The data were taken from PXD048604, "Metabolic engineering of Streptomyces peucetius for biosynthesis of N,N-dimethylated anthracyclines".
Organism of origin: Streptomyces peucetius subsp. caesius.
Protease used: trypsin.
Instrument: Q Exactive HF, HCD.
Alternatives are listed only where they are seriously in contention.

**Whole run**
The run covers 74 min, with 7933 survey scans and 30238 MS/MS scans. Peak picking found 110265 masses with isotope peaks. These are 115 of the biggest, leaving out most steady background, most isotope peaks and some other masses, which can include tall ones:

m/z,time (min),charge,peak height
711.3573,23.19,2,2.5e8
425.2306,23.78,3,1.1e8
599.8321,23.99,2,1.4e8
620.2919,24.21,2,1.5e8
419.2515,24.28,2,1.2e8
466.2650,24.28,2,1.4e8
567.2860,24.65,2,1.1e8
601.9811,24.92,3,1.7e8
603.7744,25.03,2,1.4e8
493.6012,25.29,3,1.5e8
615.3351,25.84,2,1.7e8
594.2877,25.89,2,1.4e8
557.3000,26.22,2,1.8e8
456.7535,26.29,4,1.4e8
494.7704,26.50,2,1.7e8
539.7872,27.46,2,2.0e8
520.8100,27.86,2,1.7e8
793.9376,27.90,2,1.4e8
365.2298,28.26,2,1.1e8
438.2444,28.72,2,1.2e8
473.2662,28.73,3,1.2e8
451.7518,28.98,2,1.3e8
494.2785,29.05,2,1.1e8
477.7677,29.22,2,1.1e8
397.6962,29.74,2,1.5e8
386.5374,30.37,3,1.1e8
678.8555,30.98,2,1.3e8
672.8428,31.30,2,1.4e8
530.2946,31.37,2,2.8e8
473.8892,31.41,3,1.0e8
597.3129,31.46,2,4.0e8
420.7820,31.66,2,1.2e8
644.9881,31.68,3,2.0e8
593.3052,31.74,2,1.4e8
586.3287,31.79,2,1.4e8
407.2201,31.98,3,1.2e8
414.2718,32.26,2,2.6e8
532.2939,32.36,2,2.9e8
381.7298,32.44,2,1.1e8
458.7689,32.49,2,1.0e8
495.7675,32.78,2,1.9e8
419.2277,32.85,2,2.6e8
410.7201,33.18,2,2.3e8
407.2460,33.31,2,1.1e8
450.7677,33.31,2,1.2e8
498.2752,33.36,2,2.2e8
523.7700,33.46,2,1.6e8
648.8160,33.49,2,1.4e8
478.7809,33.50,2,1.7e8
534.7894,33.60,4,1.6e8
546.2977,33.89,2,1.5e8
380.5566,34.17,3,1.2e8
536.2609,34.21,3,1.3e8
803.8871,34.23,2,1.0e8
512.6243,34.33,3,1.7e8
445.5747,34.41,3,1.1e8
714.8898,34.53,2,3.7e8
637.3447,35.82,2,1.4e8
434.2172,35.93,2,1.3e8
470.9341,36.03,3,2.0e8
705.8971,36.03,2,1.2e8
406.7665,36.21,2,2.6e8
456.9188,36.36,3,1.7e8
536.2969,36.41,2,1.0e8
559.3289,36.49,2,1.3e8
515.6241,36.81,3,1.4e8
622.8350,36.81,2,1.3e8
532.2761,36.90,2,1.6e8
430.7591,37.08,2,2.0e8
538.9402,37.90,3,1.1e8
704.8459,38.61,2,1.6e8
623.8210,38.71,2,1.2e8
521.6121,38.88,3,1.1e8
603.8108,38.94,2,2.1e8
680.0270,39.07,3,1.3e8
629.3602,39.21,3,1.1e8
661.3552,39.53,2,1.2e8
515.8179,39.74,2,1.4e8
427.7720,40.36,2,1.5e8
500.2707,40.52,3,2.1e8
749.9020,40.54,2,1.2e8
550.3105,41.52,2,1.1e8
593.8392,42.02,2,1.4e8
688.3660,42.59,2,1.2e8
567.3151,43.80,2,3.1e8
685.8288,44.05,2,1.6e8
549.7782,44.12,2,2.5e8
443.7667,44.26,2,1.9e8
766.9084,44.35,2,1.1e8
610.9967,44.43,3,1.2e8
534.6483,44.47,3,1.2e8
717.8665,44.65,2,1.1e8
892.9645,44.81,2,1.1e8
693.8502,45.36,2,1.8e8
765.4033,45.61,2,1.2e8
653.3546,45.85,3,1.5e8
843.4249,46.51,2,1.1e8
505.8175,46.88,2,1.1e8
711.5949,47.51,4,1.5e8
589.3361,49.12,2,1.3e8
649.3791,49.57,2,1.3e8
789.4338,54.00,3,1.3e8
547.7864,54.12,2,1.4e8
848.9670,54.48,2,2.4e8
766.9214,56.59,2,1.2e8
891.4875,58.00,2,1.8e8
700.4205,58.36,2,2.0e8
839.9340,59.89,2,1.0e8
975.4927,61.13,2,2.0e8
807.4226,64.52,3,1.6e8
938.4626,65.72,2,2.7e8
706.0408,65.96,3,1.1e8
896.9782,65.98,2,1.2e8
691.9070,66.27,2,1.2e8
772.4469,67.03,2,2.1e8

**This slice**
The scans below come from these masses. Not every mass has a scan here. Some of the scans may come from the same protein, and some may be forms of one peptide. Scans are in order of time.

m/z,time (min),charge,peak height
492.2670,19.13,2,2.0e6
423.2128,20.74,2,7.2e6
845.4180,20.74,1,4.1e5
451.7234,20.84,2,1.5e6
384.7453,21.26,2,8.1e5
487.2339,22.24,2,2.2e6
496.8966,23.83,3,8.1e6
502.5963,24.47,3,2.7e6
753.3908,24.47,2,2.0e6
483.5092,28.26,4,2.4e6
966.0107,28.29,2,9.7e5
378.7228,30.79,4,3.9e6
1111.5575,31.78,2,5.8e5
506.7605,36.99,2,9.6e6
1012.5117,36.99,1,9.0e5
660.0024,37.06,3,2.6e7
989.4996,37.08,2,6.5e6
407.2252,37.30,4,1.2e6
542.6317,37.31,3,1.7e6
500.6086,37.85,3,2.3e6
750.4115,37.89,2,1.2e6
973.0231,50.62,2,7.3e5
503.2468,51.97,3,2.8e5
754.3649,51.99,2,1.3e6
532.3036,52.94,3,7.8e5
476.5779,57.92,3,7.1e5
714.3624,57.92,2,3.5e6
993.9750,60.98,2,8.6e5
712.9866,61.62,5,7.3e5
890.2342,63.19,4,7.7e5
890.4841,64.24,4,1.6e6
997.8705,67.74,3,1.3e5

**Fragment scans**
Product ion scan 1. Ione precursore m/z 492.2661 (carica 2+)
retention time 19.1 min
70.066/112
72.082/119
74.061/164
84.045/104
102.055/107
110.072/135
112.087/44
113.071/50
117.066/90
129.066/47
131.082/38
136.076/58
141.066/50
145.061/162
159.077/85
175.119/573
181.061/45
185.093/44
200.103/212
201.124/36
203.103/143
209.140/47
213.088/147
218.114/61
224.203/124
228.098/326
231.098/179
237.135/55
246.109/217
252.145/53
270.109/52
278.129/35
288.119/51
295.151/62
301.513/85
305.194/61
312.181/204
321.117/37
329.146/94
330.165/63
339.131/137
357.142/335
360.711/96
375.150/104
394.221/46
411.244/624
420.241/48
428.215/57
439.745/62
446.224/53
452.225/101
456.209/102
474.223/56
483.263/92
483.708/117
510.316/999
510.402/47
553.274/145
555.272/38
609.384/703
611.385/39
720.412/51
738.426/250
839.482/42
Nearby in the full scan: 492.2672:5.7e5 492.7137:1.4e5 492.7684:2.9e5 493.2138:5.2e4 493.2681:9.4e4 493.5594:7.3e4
Assigned peaks:
y1: 175.119
y2: 312.181
y3: 411.244
y4: 510.316
y5: 609.384
y5^2: 305.194
y6: 738.426
y7: 839.482
y7^2: 420.241
b2: 145.061
b3: 246.109
b4: 375.150
b5: 474.223
y2-17: 295.151
y3-17: 394.221
y6-18: 720.412
y6-18^2: 360.711
y8-18^2: 439.745
b3-18: 228.098
b4-18: 357.142
b5-18: 456.209
a2: 117.066
a3: 218.114
a5: 446.224
p-18^2: 483.263
internal GT-28: 131.082
internal GT-18: 141.066
internal GT: 159.077
internal TE-28: 203.103
internal VH-28: 209.140
internal TE-18: 213.088
internal TE: 231.098
internal VH: 237.135
internal GTE-18: 270.109
internal GTE: 288.119
internal TEV: 330.165
immonium V: 72.082
immonium T: 74.061
immonium E-18: 84.045
immonium E: 102.055
immonium H: 110.072
immonium R-17: 112.087
Sequence: SGTEVVVHR
Probability: 99%

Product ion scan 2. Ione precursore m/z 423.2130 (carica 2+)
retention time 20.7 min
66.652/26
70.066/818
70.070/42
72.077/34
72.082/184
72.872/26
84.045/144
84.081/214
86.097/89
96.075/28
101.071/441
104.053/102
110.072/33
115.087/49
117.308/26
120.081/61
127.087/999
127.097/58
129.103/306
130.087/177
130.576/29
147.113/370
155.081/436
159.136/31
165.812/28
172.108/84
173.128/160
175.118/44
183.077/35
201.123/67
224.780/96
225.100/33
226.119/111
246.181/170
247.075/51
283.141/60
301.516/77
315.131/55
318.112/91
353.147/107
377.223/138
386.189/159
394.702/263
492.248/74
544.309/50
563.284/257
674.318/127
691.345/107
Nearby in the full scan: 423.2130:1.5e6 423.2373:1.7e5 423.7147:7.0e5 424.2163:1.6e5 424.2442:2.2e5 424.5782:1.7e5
Assigned peaks:
y1: 147.113
y2: 246.181
y3: 377.223
y4: 492.248
y5: 563.284
y6: 691.345
y7^2: 394.702
b2: 155.081
b3: 283.141
y1-18: 129.103
y1-17: 130.087
y6-17: 674.318
y7-17^2: 386.189
a2: 127.087
internal PQ: 226.119
internal DM: 247.075
internal QAD: 315.131
internal ADM: 318.112
immonium P: 70.066
immonium V: 72.082
immonium Q-17: 84.045
immonium K-17: 84.081
immonium Q: 101.071
immonium M: 104.053
Sequence: GPQADMVK
Probability: 99%
Source protein: Cold-shock protein (OGH68_16420, A0ABY6I7D8)

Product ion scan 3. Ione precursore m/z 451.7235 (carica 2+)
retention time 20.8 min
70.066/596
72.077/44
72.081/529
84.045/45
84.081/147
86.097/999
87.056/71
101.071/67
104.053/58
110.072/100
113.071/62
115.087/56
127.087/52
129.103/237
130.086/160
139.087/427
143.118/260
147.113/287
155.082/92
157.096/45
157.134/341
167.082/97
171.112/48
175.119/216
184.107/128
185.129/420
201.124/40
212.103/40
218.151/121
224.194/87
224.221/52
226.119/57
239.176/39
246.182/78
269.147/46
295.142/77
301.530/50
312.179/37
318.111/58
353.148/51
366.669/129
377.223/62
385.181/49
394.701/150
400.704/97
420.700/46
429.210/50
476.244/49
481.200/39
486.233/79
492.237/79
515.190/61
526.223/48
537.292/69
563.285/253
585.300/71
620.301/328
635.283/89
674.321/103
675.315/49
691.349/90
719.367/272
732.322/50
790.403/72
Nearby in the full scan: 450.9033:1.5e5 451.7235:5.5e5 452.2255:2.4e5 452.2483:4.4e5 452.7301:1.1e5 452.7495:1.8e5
Relative to scan 2, the neutral mass is about 57.02 Da heavier. Recurring here: scan 2's y1, y2, y3, y5, y6 and y7^2. Shifted by that mass: that scan's b2 to 212.103.
Assigned peaks:
y1: 147.113
y2: 246.182
y3: 377.223
y5: 563.285
y6: 691.349
y7^2: 394.701
b2: 212.103
b5: 526.223
y1-18: 129.103
y1-17: 130.086
y6-17: 674.321
a1: 87.056
a2: 184.107
internal ADM: 318.111
immonium P: 70.066
immonium V: 72.081
immonium Q-17: 84.045
immonium K-17: 84.081
immonium Q: 101.071
immonium M: 104.053
Sequence: [Carbamidomethyl]-GPQADMVK
Probability: 85%
Lower-ranked matches: none of these [15%]
Source protein: Cold-shock protein (OGH68_16420, A0ABY6I7D8)

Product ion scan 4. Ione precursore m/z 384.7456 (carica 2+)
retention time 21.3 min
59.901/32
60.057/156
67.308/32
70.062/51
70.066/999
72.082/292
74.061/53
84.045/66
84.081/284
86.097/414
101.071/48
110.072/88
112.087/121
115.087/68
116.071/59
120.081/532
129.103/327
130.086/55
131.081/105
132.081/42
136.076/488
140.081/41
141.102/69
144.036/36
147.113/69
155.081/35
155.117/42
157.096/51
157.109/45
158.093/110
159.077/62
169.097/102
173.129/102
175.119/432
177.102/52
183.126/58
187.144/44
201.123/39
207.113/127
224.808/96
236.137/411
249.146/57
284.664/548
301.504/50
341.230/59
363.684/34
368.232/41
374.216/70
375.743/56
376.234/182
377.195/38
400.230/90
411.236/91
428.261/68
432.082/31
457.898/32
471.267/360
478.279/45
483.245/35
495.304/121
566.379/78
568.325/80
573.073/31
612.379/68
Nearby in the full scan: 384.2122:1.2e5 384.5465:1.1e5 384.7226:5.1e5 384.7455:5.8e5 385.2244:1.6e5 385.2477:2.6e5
Assigned peaks:
y1: 175.119
y4: 428.261
y6: 612.379
b3: 341.230
b5: 495.304
y1-18: 157.109
y1-17: 158.093
y4-17: 411.236
b5-17: 478.279
p-18^2: 375.743
p-17^2: 376.234
immonium P: 70.066
immonium V: 72.082
immonium L/I: 86.097
immonium R-17: 112.087
Sequence: RALPGVR
Probability: 65%
Lower-ranked matches: none of these [35%]
Source protein: Malonyl CoA-acyl carrier protein transacylase (OGH68_10880, A0ABY6I4P2), if the peptide is right

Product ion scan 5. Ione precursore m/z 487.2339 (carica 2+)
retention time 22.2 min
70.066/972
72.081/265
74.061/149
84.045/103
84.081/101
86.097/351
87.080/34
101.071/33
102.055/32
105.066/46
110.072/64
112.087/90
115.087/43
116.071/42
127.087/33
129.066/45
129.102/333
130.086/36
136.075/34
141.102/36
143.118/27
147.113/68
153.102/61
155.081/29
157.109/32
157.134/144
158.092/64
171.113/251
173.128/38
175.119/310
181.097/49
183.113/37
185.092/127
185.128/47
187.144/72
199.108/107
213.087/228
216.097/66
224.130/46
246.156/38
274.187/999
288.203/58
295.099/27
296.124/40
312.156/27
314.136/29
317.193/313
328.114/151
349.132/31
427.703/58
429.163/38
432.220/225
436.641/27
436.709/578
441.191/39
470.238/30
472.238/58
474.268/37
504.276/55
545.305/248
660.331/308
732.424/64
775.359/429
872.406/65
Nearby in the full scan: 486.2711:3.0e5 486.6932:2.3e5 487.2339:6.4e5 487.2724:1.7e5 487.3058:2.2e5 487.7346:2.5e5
Assigned peaks:
y1: 175.119
y2: 246.156
y3: 317.193
y4: 432.220
y5: 545.305
y6: 660.331
y7: 775.359
y8: 872.406
y8^2: 436.709
b2: 199.108
b3: 314.136
b4: 429.163
y1-18: 157.109
y1-17: 158.092
y8-18^2: 427.703
b2-18: 181.097
b3-18: 296.124
a1: 74.061
a2: 171.113
internal PD-28: 185.092
internal PD: 213.087
internal PDD: 328.114
immonium P: 70.066
immonium L/I: 86.097
immonium R-17: 112.087
Sequence: TPDDLDAAR
Probability: 99%
Source protein: Malonyl CoA-acyl carrier protein transacylase (OGH68_10880, A0ABY6I4P2)

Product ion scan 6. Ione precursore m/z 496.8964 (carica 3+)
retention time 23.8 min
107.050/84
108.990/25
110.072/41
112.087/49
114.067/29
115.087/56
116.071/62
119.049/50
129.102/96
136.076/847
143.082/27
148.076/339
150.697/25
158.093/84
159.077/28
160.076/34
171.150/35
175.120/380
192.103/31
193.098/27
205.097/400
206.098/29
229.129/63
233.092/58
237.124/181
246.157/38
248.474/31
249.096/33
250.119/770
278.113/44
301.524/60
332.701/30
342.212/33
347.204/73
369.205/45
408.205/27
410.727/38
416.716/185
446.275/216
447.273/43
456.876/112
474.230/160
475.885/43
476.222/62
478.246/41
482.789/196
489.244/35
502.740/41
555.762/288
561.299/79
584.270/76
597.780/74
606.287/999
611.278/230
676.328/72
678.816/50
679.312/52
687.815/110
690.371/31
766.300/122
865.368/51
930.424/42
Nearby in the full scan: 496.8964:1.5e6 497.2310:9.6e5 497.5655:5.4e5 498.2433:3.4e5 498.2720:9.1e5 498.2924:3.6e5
Assigned peaks: none made
Sequence: none found

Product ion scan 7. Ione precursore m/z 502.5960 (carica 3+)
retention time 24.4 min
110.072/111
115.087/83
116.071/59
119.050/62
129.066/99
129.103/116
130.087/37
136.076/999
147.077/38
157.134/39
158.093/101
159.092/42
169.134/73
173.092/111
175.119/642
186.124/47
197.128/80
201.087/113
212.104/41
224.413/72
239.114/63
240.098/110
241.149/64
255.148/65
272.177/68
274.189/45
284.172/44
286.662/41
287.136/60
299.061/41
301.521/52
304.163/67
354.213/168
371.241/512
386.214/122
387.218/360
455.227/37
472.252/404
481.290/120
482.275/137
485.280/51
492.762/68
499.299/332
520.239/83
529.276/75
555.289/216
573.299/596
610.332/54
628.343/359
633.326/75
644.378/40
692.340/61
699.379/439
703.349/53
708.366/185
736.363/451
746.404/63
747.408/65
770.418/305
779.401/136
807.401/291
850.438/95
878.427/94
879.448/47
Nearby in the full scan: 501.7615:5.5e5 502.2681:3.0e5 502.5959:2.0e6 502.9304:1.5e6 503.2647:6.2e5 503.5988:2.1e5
Assigned peaks:
y1: 175.119
y2: 274.189
y3: 371.241
y3^2: 186.124
y4: 499.299
y5: 628.343
y6: 699.379
y7: 770.418
b4: 472.252
b5: 573.299
b6: 736.363
b7: 807.401
y1-17: 158.093
y3-17: 354.213
y4-18: 481.290
y4-17: 482.275
y5-18: 610.332
b4-17: 455.227
b5-18: 555.289
a6: 708.366
a7: 779.401
internal PV-28: 169.134
internal AE-28: 173.092
internal PV: 197.128
internal AE: 201.087
immonium Y: 136.076
Sequence: RVTDTYAAEQPVR
Probability: 99%

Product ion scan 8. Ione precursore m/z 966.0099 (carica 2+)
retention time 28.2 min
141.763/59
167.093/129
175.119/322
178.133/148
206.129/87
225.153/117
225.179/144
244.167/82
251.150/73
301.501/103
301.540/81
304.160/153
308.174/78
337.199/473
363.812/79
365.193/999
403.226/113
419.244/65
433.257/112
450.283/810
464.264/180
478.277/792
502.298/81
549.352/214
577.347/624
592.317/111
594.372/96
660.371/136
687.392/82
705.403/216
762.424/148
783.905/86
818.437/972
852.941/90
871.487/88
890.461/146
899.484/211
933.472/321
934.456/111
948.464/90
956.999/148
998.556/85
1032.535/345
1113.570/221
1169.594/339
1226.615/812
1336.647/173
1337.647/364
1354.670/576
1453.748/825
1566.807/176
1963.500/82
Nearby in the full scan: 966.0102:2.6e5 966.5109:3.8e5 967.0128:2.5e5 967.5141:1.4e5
Assigned peaks:
y1: 175.119
y2: 304.160
y3: 403.226
y4: 502.298
y6: 660.371
y8: 818.437
y9: 933.472
y10: 1032.535
y11: 1169.594
y12: 1226.615
y13: 1354.670
y14: 1453.748
y15: 1566.807
y15^2: 783.905
b4: 365.193
b5: 478.277
b6: 577.347
b7: 705.403
b8: 762.424
b9: 899.484
b10: 998.556
b11: 1113.570
y13-18: 1336.647
y13-17: 1337.647
b7-18: 687.392
a4: 337.199
a5: 450.283
a6: 549.352
a9: 871.487
p-18^2: 956.999
internal HI: 251.150
internal GHI: 308.174
Sequence: LGGHIVQGHVDGTGTVVER
Probability: 99%

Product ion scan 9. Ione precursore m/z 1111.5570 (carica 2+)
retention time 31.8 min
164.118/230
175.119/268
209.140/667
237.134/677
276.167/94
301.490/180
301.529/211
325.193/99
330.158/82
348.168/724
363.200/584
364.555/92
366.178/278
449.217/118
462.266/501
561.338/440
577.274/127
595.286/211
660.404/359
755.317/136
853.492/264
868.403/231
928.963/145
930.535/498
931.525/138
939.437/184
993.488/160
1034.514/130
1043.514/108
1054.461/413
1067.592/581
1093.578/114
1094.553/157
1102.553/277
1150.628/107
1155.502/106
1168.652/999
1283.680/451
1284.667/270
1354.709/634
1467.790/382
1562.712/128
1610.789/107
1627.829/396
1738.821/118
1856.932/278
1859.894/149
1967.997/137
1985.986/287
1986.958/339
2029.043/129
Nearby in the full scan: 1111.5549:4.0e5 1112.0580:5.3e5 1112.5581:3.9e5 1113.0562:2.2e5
Assigned peaks:
y1: 175.119
y2: 276.167
y3: 363.200
y4: 462.266
y5: 561.338
y6: 660.404
y9: 930.535
y10: 1067.592
y11: 1168.652
y12: 1283.680
y13: 1354.709
y14: 1467.790
y15: 1627.829
y17: 1856.932
y17^2: 928.963
y18: 1985.986
y18^2: 993.488
b2: 237.134
b3: 366.178
b5: 595.286
b6: 755.317
b7: 868.403
b8: 939.437
b9: 1054.461
b10: 1155.502
b14: 1562.712
b17: 1859.894
y11-18: 1150.628
y15-17: 1610.789
y18-18: 1967.997
y19-17^2: 1034.514
b3-18: 348.168
b4-18: 449.217
b5-18: 577.274
a2: 209.140
p-18^2: 1102.553
Sequence: HVETQC[Carbamidomethyl]LADTHGNVVVVSTR
Probability: 99%

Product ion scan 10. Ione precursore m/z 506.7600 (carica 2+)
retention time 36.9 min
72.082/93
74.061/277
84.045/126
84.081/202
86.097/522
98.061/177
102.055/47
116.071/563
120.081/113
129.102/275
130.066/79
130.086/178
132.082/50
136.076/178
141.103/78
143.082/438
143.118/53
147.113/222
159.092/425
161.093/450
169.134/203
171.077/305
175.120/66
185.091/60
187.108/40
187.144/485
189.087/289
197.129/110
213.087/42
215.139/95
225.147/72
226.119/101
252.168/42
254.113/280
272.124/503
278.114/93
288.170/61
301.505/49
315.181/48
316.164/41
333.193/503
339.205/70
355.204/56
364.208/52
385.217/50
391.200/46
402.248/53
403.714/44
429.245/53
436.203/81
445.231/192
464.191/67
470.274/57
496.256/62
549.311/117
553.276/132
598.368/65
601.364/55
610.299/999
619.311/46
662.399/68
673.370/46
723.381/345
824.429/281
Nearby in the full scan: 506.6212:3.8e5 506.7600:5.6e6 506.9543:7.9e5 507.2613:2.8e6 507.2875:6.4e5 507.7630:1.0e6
Assigned peaks:
y1: 147.113
y2: 333.193
y3: 496.256
y4: 553.276
y5: 610.299
y6: 723.381
y7: 824.429
b2: 189.087
y1-18: 129.102
y1-17: 130.086
y2-18: 315.181
y2-17: 316.164
y7-18^2: 403.714
b2-18: 171.077
b3-18: 272.124
a2: 161.093
internal TI-28: 187.144
internal TI-18: 197.129
internal TI: 215.139
internal GGY: 278.114
internal IGGY: 391.200
internal GGYW: 464.191
immonium T: 74.061
immonium K-17: 84.081
immonium L/I: 86.097
immonium Y: 136.076
immonium W: 159.092
Sequence: STTIGGYWK
Probability: 99%
Likely also present: LREAKEELFNLR [z=3] - y1 175.120, y3 402.248, b4 470.274, y4 549.311, b5 598.368, y5 662.399

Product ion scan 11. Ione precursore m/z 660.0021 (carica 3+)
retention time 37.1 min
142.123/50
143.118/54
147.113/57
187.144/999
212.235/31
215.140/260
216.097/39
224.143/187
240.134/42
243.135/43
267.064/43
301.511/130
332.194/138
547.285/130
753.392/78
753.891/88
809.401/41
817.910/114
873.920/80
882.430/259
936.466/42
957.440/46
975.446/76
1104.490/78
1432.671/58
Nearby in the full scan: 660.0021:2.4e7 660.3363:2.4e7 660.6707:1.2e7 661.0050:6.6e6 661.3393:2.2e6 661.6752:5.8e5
Assigned peaks:
y1: 147.113
y3: 332.194
y5: 547.285
y13^2: 753.392
y14^2: 817.910
y15^2: 882.430
b2: 215.140
y14-17^2: 809.401
y15-17^2: 873.920
a2: 187.144
internal SQ: 216.097
internal LE: 243.135
y13^2 iso1: 753.891
Sequence: TLEEGQRVEFEISQGQK
Probability: 90%
Source protein: Cold-shock protein (OGH68_16420, A0ABY6I7D8)

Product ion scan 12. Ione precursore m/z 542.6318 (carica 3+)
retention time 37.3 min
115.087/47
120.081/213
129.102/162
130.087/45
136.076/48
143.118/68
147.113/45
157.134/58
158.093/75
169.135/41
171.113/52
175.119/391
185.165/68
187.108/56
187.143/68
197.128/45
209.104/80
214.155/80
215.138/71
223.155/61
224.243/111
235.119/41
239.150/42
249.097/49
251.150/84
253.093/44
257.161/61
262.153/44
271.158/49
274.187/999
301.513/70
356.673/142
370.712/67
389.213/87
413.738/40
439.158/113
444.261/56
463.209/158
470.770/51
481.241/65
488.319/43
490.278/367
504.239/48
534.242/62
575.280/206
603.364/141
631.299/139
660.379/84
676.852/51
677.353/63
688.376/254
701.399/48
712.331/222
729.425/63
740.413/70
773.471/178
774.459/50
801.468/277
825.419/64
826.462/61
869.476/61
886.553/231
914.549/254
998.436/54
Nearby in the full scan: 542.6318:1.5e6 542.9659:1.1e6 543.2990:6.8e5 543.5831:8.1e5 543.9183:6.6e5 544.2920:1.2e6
Assigned peaks:
y1: 175.119
y2: 274.187
y3: 389.213
y4: 504.239
y5: 575.280
y6: 712.331
y6^2: 356.673
y7: 825.419
b4: 444.261
b5^2: 271.158
b6: 688.376
b7: 801.468
b8: 914.549
b12^2: 676.852
y1-17: 158.093
y2-17: 257.161
y12-17^2: 677.353
b2-17: 239.150
b2-17^2: 120.081
b5-18^2: 262.153
a6: 660.379
a7: 773.471
a8: 886.553
internal HA: 209.104
internal LH-28: 223.155
internal LH: 251.150
internal HADD: 439.158
Sequence: VRTSPFLLHADDVR
Probability: 99%

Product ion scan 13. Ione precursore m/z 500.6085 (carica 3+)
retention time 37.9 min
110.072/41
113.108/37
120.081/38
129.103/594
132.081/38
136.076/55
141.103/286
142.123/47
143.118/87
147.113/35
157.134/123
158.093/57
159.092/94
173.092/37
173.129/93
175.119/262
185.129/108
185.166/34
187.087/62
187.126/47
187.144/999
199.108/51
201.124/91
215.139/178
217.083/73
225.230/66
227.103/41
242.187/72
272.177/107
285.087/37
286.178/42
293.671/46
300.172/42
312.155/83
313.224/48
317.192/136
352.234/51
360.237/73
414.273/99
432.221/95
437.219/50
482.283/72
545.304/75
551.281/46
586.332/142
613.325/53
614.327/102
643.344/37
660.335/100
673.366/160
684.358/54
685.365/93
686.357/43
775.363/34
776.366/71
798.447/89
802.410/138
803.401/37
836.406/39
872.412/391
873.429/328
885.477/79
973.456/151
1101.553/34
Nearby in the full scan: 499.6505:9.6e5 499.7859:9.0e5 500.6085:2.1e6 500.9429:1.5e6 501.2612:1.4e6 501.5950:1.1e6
Compared with scan 5, this peptide measures about 526.35 Da heavier. Recurring here: scan 5's y1, y3, y4, y5, y6, y7 and y8.
Assigned peaks:
y1: 175.119
y3: 317.192
y4: 432.221
y5: 545.304
y6: 660.335
y7: 775.363
y8: 872.412
y9: 973.456
y10: 1101.553
y10^2: 551.281
y12^2: 643.344
b2: 215.139
b3: 286.178
y1-17: 158.093
y3-17: 300.172
a2: 187.144
internal ALK: 313.224
internal ALKT: 414.273
Sequence: TLALKTPDDLDAAR
Probability: 99%
Source protein: Malonyl CoA-acyl carrier protein transacylase (OGH68_10880, A0ABY6I4P2)

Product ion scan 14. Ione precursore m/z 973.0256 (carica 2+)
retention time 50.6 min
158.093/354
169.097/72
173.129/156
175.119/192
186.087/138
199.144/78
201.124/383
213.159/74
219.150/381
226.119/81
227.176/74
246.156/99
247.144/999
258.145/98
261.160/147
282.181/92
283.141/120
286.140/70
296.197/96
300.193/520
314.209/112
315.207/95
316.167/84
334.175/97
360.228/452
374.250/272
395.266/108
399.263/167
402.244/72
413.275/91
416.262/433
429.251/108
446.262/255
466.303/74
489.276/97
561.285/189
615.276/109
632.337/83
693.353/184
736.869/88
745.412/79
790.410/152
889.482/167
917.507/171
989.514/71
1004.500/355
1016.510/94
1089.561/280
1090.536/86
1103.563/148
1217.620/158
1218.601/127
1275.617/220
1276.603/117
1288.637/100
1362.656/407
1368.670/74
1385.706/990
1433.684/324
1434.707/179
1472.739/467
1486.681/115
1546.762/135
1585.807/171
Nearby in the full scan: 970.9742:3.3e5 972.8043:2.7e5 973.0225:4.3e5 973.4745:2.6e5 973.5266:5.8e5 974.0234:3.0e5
Assigned peaks:
y1: 175.119
y2: 246.156
y4: 416.262
y6: 632.337
y9: 917.507
y11: 1089.561
y12: 1218.601
y13: 1275.617
y14: 1362.656
y15: 1433.684
y16: 1546.762
b2: 201.124
b3: 300.193
b4: 399.263
y1-17: 158.093
b3-18: 282.181
a2: 173.129
internal DGL: 286.140
Sequence: TVVVLASGEGDTALTDGLAR
Probability: 90%
Likely also present: VFLLSPANVDVTAEDKAR [z=2] - b2 247.144, b3 360.228, y3 374.250, y4 489.276, y7 790.410, y9 1004.500, y10 1103.563, y11 1217.620, y13 1385.706, y14 1472.739

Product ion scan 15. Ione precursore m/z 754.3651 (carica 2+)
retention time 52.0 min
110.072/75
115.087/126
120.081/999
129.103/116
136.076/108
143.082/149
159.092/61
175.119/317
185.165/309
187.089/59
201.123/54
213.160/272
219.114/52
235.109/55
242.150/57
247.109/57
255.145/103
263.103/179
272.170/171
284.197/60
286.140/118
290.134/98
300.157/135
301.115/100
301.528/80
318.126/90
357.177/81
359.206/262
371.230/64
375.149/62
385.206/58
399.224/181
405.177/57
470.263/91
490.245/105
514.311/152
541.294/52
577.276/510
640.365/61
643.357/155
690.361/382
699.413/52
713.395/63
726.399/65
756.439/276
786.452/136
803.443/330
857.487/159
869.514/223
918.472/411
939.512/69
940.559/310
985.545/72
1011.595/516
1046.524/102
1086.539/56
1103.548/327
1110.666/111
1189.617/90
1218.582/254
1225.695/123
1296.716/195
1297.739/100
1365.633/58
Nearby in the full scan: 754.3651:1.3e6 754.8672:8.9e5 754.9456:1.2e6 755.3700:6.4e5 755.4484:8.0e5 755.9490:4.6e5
Assigned peaks:
y1: 175.119
y2: 272.170
y3: 359.206
y4: 490.245
y5: 577.276
y6: 690.361
y7: 803.443
y8: 918.472
y9: 1046.524
y10: 1103.548
y11: 1218.582
y12: 1365.633
b2: 143.082
b4: 405.177
y2-17: 255.145
a2: 115.087
internal LS: 201.123
internal AF: 219.114
internal FD-28: 235.109
internal FD: 263.103
internal DGQ: 301.115
internal QDL: 357.177
internal QDLL: 470.263
immonium F: 120.081
Sequence: AAFDGQDLLSMSPR
Probability: 99%
Likely also present: VLADVAAILENPKR [z=2] - b2 213.160, b3 284.197, b4 399.224, y4 514.311, b7 640.365, y6 756.439, y8 940.559, y9 1011.595, y10 1110.666, y11 1225.695

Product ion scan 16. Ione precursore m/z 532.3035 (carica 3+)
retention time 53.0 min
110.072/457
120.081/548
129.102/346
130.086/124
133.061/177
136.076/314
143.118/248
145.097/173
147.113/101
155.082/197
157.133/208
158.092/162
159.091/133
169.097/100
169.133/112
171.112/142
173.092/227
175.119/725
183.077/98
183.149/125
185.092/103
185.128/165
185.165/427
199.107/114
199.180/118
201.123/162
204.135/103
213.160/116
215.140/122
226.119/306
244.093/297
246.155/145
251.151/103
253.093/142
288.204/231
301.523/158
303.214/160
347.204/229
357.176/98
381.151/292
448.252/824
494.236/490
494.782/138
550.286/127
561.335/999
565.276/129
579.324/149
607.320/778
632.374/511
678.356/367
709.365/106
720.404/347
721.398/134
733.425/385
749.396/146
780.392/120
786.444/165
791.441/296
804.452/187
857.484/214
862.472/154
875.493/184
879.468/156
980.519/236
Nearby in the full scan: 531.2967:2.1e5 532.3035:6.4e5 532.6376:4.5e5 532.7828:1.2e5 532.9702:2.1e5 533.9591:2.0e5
Assigned peaks:
y1: 175.119
y2: 246.155
y3: 347.204
y4: 448.252
y5: 561.335
y6: 632.374
y7: 733.425
y8: 804.452
y9: 875.493
b4: 381.151
b5: 494.236
b6: 607.320
b7: 720.404
b8: 791.441
b9: 862.472
y1-17: 158.092
y8-18: 786.444
y9-18: 857.484
a6: 579.324
internal AT-28: 145.097
internal AT-18: 155.082
internal IA-28: 157.133
internal AT: 173.092
internal IA: 185.128
internal LT: 215.140
internal HD: 253.093
immonium H: 110.072
Sequence: GAHDLIIAATALTTAR
Probability: 99%

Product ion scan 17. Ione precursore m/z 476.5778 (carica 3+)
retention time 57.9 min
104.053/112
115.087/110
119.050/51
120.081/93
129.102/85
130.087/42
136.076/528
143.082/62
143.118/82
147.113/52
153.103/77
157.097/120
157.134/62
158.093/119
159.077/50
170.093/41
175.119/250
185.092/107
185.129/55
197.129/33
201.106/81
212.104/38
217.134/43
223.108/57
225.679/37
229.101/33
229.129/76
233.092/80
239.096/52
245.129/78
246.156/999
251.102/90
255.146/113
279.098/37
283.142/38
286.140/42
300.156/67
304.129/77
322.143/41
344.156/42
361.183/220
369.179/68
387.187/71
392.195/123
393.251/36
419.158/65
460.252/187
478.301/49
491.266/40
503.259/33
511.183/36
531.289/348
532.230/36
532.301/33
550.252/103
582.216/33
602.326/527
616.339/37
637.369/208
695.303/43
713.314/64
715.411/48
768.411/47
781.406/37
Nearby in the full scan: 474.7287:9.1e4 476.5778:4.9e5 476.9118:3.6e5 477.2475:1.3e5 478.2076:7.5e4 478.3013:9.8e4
Assigned peaks:
y1: 175.119
y2: 246.156
y3: 361.183
y4: 460.252
y5: 531.289
y6: 602.326
y7: 715.411
b2: 251.102
b3: 322.143
b5: 550.252
b6: 713.314
y1-17: 158.093
y2-17: 229.129
y3-17: 344.156
b2-18: 233.092
b3-18: 304.129
b6-18: 695.303
a2: 223.108
internal AA-28: 115.087
internal AA: 143.082
internal AL-28: 157.134
internal SA: 159.077
internal AL: 185.129
internal DY: 279.098
internal AVD: 286.140
internal ALD: 300.156
internal SALD: 387.187
immonium Y: 136.076
Sequence: YSALDYLAAVDAR
Probability: 99%

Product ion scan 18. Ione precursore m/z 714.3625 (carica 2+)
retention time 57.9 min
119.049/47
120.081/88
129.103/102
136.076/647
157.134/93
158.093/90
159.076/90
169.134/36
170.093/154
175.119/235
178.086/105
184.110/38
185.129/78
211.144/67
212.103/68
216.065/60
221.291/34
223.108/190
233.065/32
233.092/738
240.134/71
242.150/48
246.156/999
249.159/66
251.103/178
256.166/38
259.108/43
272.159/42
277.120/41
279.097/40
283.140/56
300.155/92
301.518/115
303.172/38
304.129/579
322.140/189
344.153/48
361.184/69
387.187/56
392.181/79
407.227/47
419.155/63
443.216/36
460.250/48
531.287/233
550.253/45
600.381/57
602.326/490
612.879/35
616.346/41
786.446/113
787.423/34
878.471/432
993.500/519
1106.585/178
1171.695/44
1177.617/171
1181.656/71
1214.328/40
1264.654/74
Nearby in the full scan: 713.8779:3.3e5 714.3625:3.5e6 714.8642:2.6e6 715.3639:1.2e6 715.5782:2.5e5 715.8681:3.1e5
The same neutral mass as scan 17, at another charge and at about the same time. Shared peaks include scan 17's b3, b5, y1, y2, y3, y4, y5 and y6.
Assigned peaks:
y1: 175.119
y2: 246.156
y3: 361.184
y4: 460.250
y5: 531.287
y6: 602.326
y8: 878.471
y9: 993.500
y10: 1106.585
y11: 1177.617
y12: 1264.654
b2: 251.103
b3: 322.140
b5: 550.253
y1-17: 158.093
y3-17: 344.153
b2-18: 233.092
b3-18: 304.129
a2: 223.108
internal AL-28: 157.134
internal SA: 159.076
internal AL: 185.129
internal AAV: 242.150
internal LAA: 256.166
internal SAL: 272.159
internal DY: 279.097
internal ALD: 300.155
internal SALD: 387.187
internal LDY: 392.181
immonium Y: 136.076
Sequence: YSALDYLAAVDAR
Probability: 99%

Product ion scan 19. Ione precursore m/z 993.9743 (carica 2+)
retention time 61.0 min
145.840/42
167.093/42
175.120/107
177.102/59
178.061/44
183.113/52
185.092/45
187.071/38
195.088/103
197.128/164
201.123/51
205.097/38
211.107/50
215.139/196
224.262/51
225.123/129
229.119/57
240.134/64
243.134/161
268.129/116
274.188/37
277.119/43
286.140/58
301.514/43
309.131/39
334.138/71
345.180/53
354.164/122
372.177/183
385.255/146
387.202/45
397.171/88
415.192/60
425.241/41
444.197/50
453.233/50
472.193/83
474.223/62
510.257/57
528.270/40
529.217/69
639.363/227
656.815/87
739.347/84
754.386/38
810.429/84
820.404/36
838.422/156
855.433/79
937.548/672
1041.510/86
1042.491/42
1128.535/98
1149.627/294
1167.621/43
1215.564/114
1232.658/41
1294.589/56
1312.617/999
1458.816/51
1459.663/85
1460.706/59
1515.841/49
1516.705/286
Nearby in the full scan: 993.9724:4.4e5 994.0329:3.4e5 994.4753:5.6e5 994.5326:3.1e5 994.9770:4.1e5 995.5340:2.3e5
Assigned peaks:
y1: 175.120
y2: 274.188
y5: 639.363
y6: 754.386
y7: 855.433
y9: 1041.510
y10: 1128.535
y11: 1215.564
y12: 1312.617
y12^2: 656.815
y14: 1516.705
b2: 243.134
b3: 372.177
b5: 528.270
b2-18: 225.123
b3-18: 354.164
b4-18: 453.233
b5-18: 510.257
a2: 215.139
internal GF-28: 177.102
internal PS: 185.092
internal GE: 187.071
internal EV-28: 201.123
internal GF: 205.097
internal EV-18: 211.107
internal EV: 229.119
internal EVG-18: 268.129
internal EVG: 286.140
internal DFA: 334.138
Sequence: EIEVGFPSSGETDFAFVR
Probability: 99%

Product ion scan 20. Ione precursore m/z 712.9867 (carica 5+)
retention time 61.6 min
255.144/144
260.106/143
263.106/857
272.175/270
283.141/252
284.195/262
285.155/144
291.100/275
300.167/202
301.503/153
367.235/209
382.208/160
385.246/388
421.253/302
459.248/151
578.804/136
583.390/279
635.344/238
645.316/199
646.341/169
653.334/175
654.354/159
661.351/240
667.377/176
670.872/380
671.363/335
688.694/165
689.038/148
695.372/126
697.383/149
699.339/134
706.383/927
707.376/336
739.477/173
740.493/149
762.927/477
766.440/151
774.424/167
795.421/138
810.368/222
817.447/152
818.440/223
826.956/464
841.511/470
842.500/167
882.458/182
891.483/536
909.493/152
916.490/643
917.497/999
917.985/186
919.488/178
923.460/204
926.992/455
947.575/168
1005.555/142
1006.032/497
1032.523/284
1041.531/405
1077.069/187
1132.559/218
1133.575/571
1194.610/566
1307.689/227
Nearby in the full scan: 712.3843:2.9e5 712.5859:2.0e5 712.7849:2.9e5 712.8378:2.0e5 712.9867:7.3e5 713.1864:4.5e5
Assigned peaks:
y7: 841.511
y7^2: 421.253
y10^2: 578.804
y11^2: 635.344
y12^2: 670.872
y13^2: 706.383
y14^2: 762.927
y15^2: 826.956
y16^2: 891.483
y17^2: 926.992
y19^2: 1006.032
y20^2: 1041.531
y21^2: 1077.069
b3: 284.195
b4: 385.246
b7: 667.377
b8: 766.440
b13: 1194.610
b14: 1307.689
y5-17^2: 300.167
y13-18^2: 697.383
y15-17^2: 818.440
y16-18^2: 882.458
y17-18^2: 917.985
b4-18: 367.235
internal PAN: 283.141
internal ANV: 285.155
internal PANV: 382.208
Sequence: LGLTPANVN[Deamidated]GAGQIVAAGTAEQLAALAEDKPEGVRR as its M+2 isotope
Probability: 85%
Lower-ranked matches: LGLTPANVNGAGQ[Deamidated]IVAAGTAEQLAALAEDKPEGVRR as its M+2 isotope [5%]
Source protein: Malonyl CoA-acyl carrier protein transacylase (OGH68_10880, A0ABY6I4P2)

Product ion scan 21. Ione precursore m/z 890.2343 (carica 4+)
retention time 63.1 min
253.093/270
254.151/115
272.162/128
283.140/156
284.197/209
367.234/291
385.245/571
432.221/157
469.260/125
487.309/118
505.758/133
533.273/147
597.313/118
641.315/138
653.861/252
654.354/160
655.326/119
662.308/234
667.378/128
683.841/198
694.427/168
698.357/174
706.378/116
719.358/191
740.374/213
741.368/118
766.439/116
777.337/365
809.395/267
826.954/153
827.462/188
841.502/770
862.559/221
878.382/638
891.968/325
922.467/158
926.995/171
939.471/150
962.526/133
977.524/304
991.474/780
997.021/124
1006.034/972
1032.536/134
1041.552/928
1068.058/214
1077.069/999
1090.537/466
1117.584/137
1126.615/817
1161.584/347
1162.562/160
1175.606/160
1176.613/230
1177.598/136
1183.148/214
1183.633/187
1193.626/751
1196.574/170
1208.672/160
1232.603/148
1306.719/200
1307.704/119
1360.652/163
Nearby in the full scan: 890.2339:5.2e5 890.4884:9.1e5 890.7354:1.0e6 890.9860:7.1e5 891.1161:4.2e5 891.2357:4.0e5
Assigned peaks:
y4: 487.309
y7: 841.502
y13^2: 706.378
y15^2: 826.954
y17^2: 926.995
y18^2: 977.524
y19^2: 1006.034
y20^2: 1041.552
y21^2: 1077.069
y22^2: 1126.615
y23^2: 1183.148
b3: 284.197
b4: 385.245
b7: 667.378
b8: 766.439
b13: 1193.626
b14: 1306.719
y19-18^2: 997.021
y20-18^2: 1032.536
y21-18^2: 1068.058
b4-18: 367.234
b13-18: 1175.606
b13-17: 1176.613
internal GLT-18: 254.151
internal GLT: 272.162
internal PAN: 283.140
y15^2 iso1: 827.462
Sequence: LGLTPANVNGAGQIVAAGTAEQLAALAEDKPEGVRR
Probability: 90%
Source protein: Malonyl CoA-acyl carrier protein transacylase (OGH68_10880, A0ABY6I4P2)

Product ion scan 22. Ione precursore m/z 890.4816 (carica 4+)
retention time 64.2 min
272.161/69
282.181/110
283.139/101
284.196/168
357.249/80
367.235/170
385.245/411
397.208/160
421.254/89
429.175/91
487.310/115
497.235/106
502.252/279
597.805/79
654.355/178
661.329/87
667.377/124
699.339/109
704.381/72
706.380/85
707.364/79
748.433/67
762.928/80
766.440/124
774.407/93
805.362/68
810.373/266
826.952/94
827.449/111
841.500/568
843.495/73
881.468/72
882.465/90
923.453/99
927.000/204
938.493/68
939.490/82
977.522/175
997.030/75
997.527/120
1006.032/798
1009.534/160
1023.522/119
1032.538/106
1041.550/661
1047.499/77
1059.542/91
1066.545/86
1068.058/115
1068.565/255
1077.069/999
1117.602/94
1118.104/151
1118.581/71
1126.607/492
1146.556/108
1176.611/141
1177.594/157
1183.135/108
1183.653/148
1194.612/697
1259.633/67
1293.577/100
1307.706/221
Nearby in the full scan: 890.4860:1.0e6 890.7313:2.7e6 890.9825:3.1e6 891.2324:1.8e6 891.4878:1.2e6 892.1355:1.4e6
Compared with scan 21, this peptide measures about 0.99 Da heavier. Shared peaks include scan 21's y15^2, y17^2, y18^2, y19^2, y20^2, y21^2, y22^2 and y23^2. Moved by the same mass: scan 21's b13 to 1194.612, b14 to 1307.706.
Assigned peaks:
y4: 487.310
y7: 841.500
y7^2: 421.254
y13^2: 706.380
y14^2: 762.928
y15^2: 826.952
y17^2: 927.000
y18^2: 977.522
y19^2: 1006.032
y20^2: 1041.550
y21^2: 1077.069
y22^2: 1126.607
y23^2: 1183.135
b3: 284.196
b4: 385.245
b7: 667.377
b8: 766.440
b9: 881.468
b10: 938.493
b11: 1009.534
b12: 1066.545
b13: 1194.612
b14: 1307.706
y8-17: 939.490
y16-18^2: 882.465
y19-18^2: 997.030
y19-17^2: 997.527
y20-18^2: 1032.538
y21-18^2: 1068.058
y22-18^2: 1117.602
b4-18: 367.235
b8-18: 748.433
b13-18: 1176.611
b13-17: 1177.594
a4: 357.249
internal GLT: 272.161
internal PAN: 283.139
internal PANVN[Deamidated]: 497.235
y15^2 iso1: 827.449
y21-18^2 iso1: 1068.565
y22-18^2 iso1: 1118.104
Sequence: LGLTPANVN[Deamidated]GAGQIVAAGTAEQLAALAEDKPEGVRR
Probability: 95%
Source protein: Malonyl CoA-acyl carrier protein transacylase (OGH68_10880, A0ABY6I4P2)

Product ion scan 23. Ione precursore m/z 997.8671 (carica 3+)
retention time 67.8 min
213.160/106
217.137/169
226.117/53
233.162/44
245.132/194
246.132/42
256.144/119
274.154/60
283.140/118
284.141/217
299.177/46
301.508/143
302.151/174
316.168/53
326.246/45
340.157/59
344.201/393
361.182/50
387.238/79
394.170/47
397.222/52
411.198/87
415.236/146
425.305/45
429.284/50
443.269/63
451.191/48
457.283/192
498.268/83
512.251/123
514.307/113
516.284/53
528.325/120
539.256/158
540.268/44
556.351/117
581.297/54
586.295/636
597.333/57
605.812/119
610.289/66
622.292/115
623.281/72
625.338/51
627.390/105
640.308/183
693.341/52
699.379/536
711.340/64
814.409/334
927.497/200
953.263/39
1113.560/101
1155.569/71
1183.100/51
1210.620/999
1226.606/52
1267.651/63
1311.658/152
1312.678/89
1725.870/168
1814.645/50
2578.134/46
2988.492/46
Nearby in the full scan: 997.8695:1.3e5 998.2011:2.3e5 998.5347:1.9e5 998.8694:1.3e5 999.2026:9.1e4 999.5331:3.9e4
Assigned peaks:
y3: 361.182
y6: 586.295
y7: 699.379
y8: 814.409
y9: 927.497
y10: 1113.560
y11: 1210.620
y11^2: 605.812
y12: 1311.658
y16: 1725.870
y23^2: 1183.100
b2: 245.132
b3: 344.201
b4: 457.283
b5: 556.351
b6: 627.390
a2: 217.137
internal LV: 213.160
internal APG: 226.117
internal PW-28: 256.144
internal PGQ: 283.140
internal PW: 284.141
internal PGF: 302.151
internal LVL: 326.246
internal PWL: 397.222
internal PGQGA: 411.198
internal PGFL: 415.236
internal LTPW: 498.268
internal PWLD: 512.251
internal PGFLT: 516.284
internal PGQGAQ: 539.256
internal PWLDL: 625.338
Sequence: MLVLVAPGQGAQTPGFLTPWLDLPGAADR
Probability: 99%
Source protein: Malonyl CoA-acyl carrier protein transacylase (OGH68_10880, A0ABY6I4P2)

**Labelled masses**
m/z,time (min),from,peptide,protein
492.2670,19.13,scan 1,SGTEVVVHR,-
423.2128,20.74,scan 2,GPQADMVK,Cold-shock protein (A0ABY6I7D8)
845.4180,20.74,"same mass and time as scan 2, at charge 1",GPQADMVK,Cold-shock protein (A0ABY6I7D8)
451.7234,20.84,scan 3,[Carbamidomethyl]-GPQADMVK,Cold-shock protein (A0ABY6I7D8)
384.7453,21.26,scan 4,RALPGVR (uncertain),"Malonyl CoA-acyl carrier protein transacylase (A0ABY6I4P2), if the peptide is right"
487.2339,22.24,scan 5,TPDDLDAAR,Malonyl CoA-acyl carrier protein transacylase (A0ABY6I4P2)
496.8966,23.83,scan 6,unknown,-
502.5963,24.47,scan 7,RVTDTYAAEQPVR,-
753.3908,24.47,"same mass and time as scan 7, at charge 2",RVTDTYAAEQPVR,-
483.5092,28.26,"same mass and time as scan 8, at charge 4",LGGHIVQGHVDGTGTVVER,-
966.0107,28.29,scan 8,LGGHIVQGHVDGTGTVVER,-
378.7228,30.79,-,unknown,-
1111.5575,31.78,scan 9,HVETQC[Carbamidomethyl]LADTHGNVVVVSTR,-
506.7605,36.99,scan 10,STTIGGYWK,-
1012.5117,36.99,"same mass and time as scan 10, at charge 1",STTIGGYWK,-
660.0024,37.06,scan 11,TLEEGQRVEFEISQGQK,Cold-shock protein (A0ABY6I7D8)
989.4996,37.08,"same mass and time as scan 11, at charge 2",TLEEGQRVEFEISQGQK,Cold-shock protein (A0ABY6I7D8)
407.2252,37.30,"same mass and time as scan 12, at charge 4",VRTSPFLLHADDVR,-
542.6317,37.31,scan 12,VRTSPFLLHADDVR,-
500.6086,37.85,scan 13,TLALKTPDDLDAAR,Malonyl CoA-acyl carrier protein transacylase (A0ABY6I4P2)
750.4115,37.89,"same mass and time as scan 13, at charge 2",TLALKTPDDLDAAR,Malonyl CoA-acyl carrier protein transacylase (A0ABY6I4P2)
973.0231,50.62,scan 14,TVVVLASGEGDTALTDGLAR,-
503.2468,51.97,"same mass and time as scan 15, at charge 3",AAFDGQDLLSMSPR,-
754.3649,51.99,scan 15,AAFDGQDLLSMSPR,-
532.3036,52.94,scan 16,GAHDLIIAATALTTAR,-
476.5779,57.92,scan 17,YSALDYLAAVDAR,-
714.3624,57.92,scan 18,YSALDYLAAVDAR,-
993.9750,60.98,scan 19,EIEVGFPSSGETDFAFVR,-
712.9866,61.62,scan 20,LGLTPANVN[Deamidated]GAGQIVAAGTAEQLAALAEDKPEGVRR as its M+2 isotope,Malonyl CoA-acyl carrier protein transacylase (A0ABY6I4P2)
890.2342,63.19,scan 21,LGLTPANVNGAGQIVAAGTAEQLAALAEDKPEGVRR,Malonyl CoA-acyl carrier protein transacylase (A0ABY6I4P2)
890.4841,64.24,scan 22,LGLTPANVN[Deamidated]GAGQIVAAGTAEQLAALAEDKPEGVRR,Malonyl CoA-acyl carrier protein transacylase (A0ABY6I4P2)
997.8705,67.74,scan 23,MLVLVAPGQGAQTPGFLTPWLDLPGAADR,Malonyl CoA-acyl carrier protein transacylase (A0ABY6I4P2)

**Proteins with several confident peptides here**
- Scans 2, 3 and 11: 2 peptides of Cold-shock protein (OGH68_16420, A0ABY6I7D8). These scans cover residues 40-64 of its 67 residues.
- Scans 5, 13, 20, 21, 22 and 23: 4 peptides of Malonyl CoA-acyl carrier protein transacylase (OGH68_10880, A0ABY6I4P2). These scans cover residues 1-29, 144-179 and 283-296 of its 305 residues. Scan 4 may belong here too.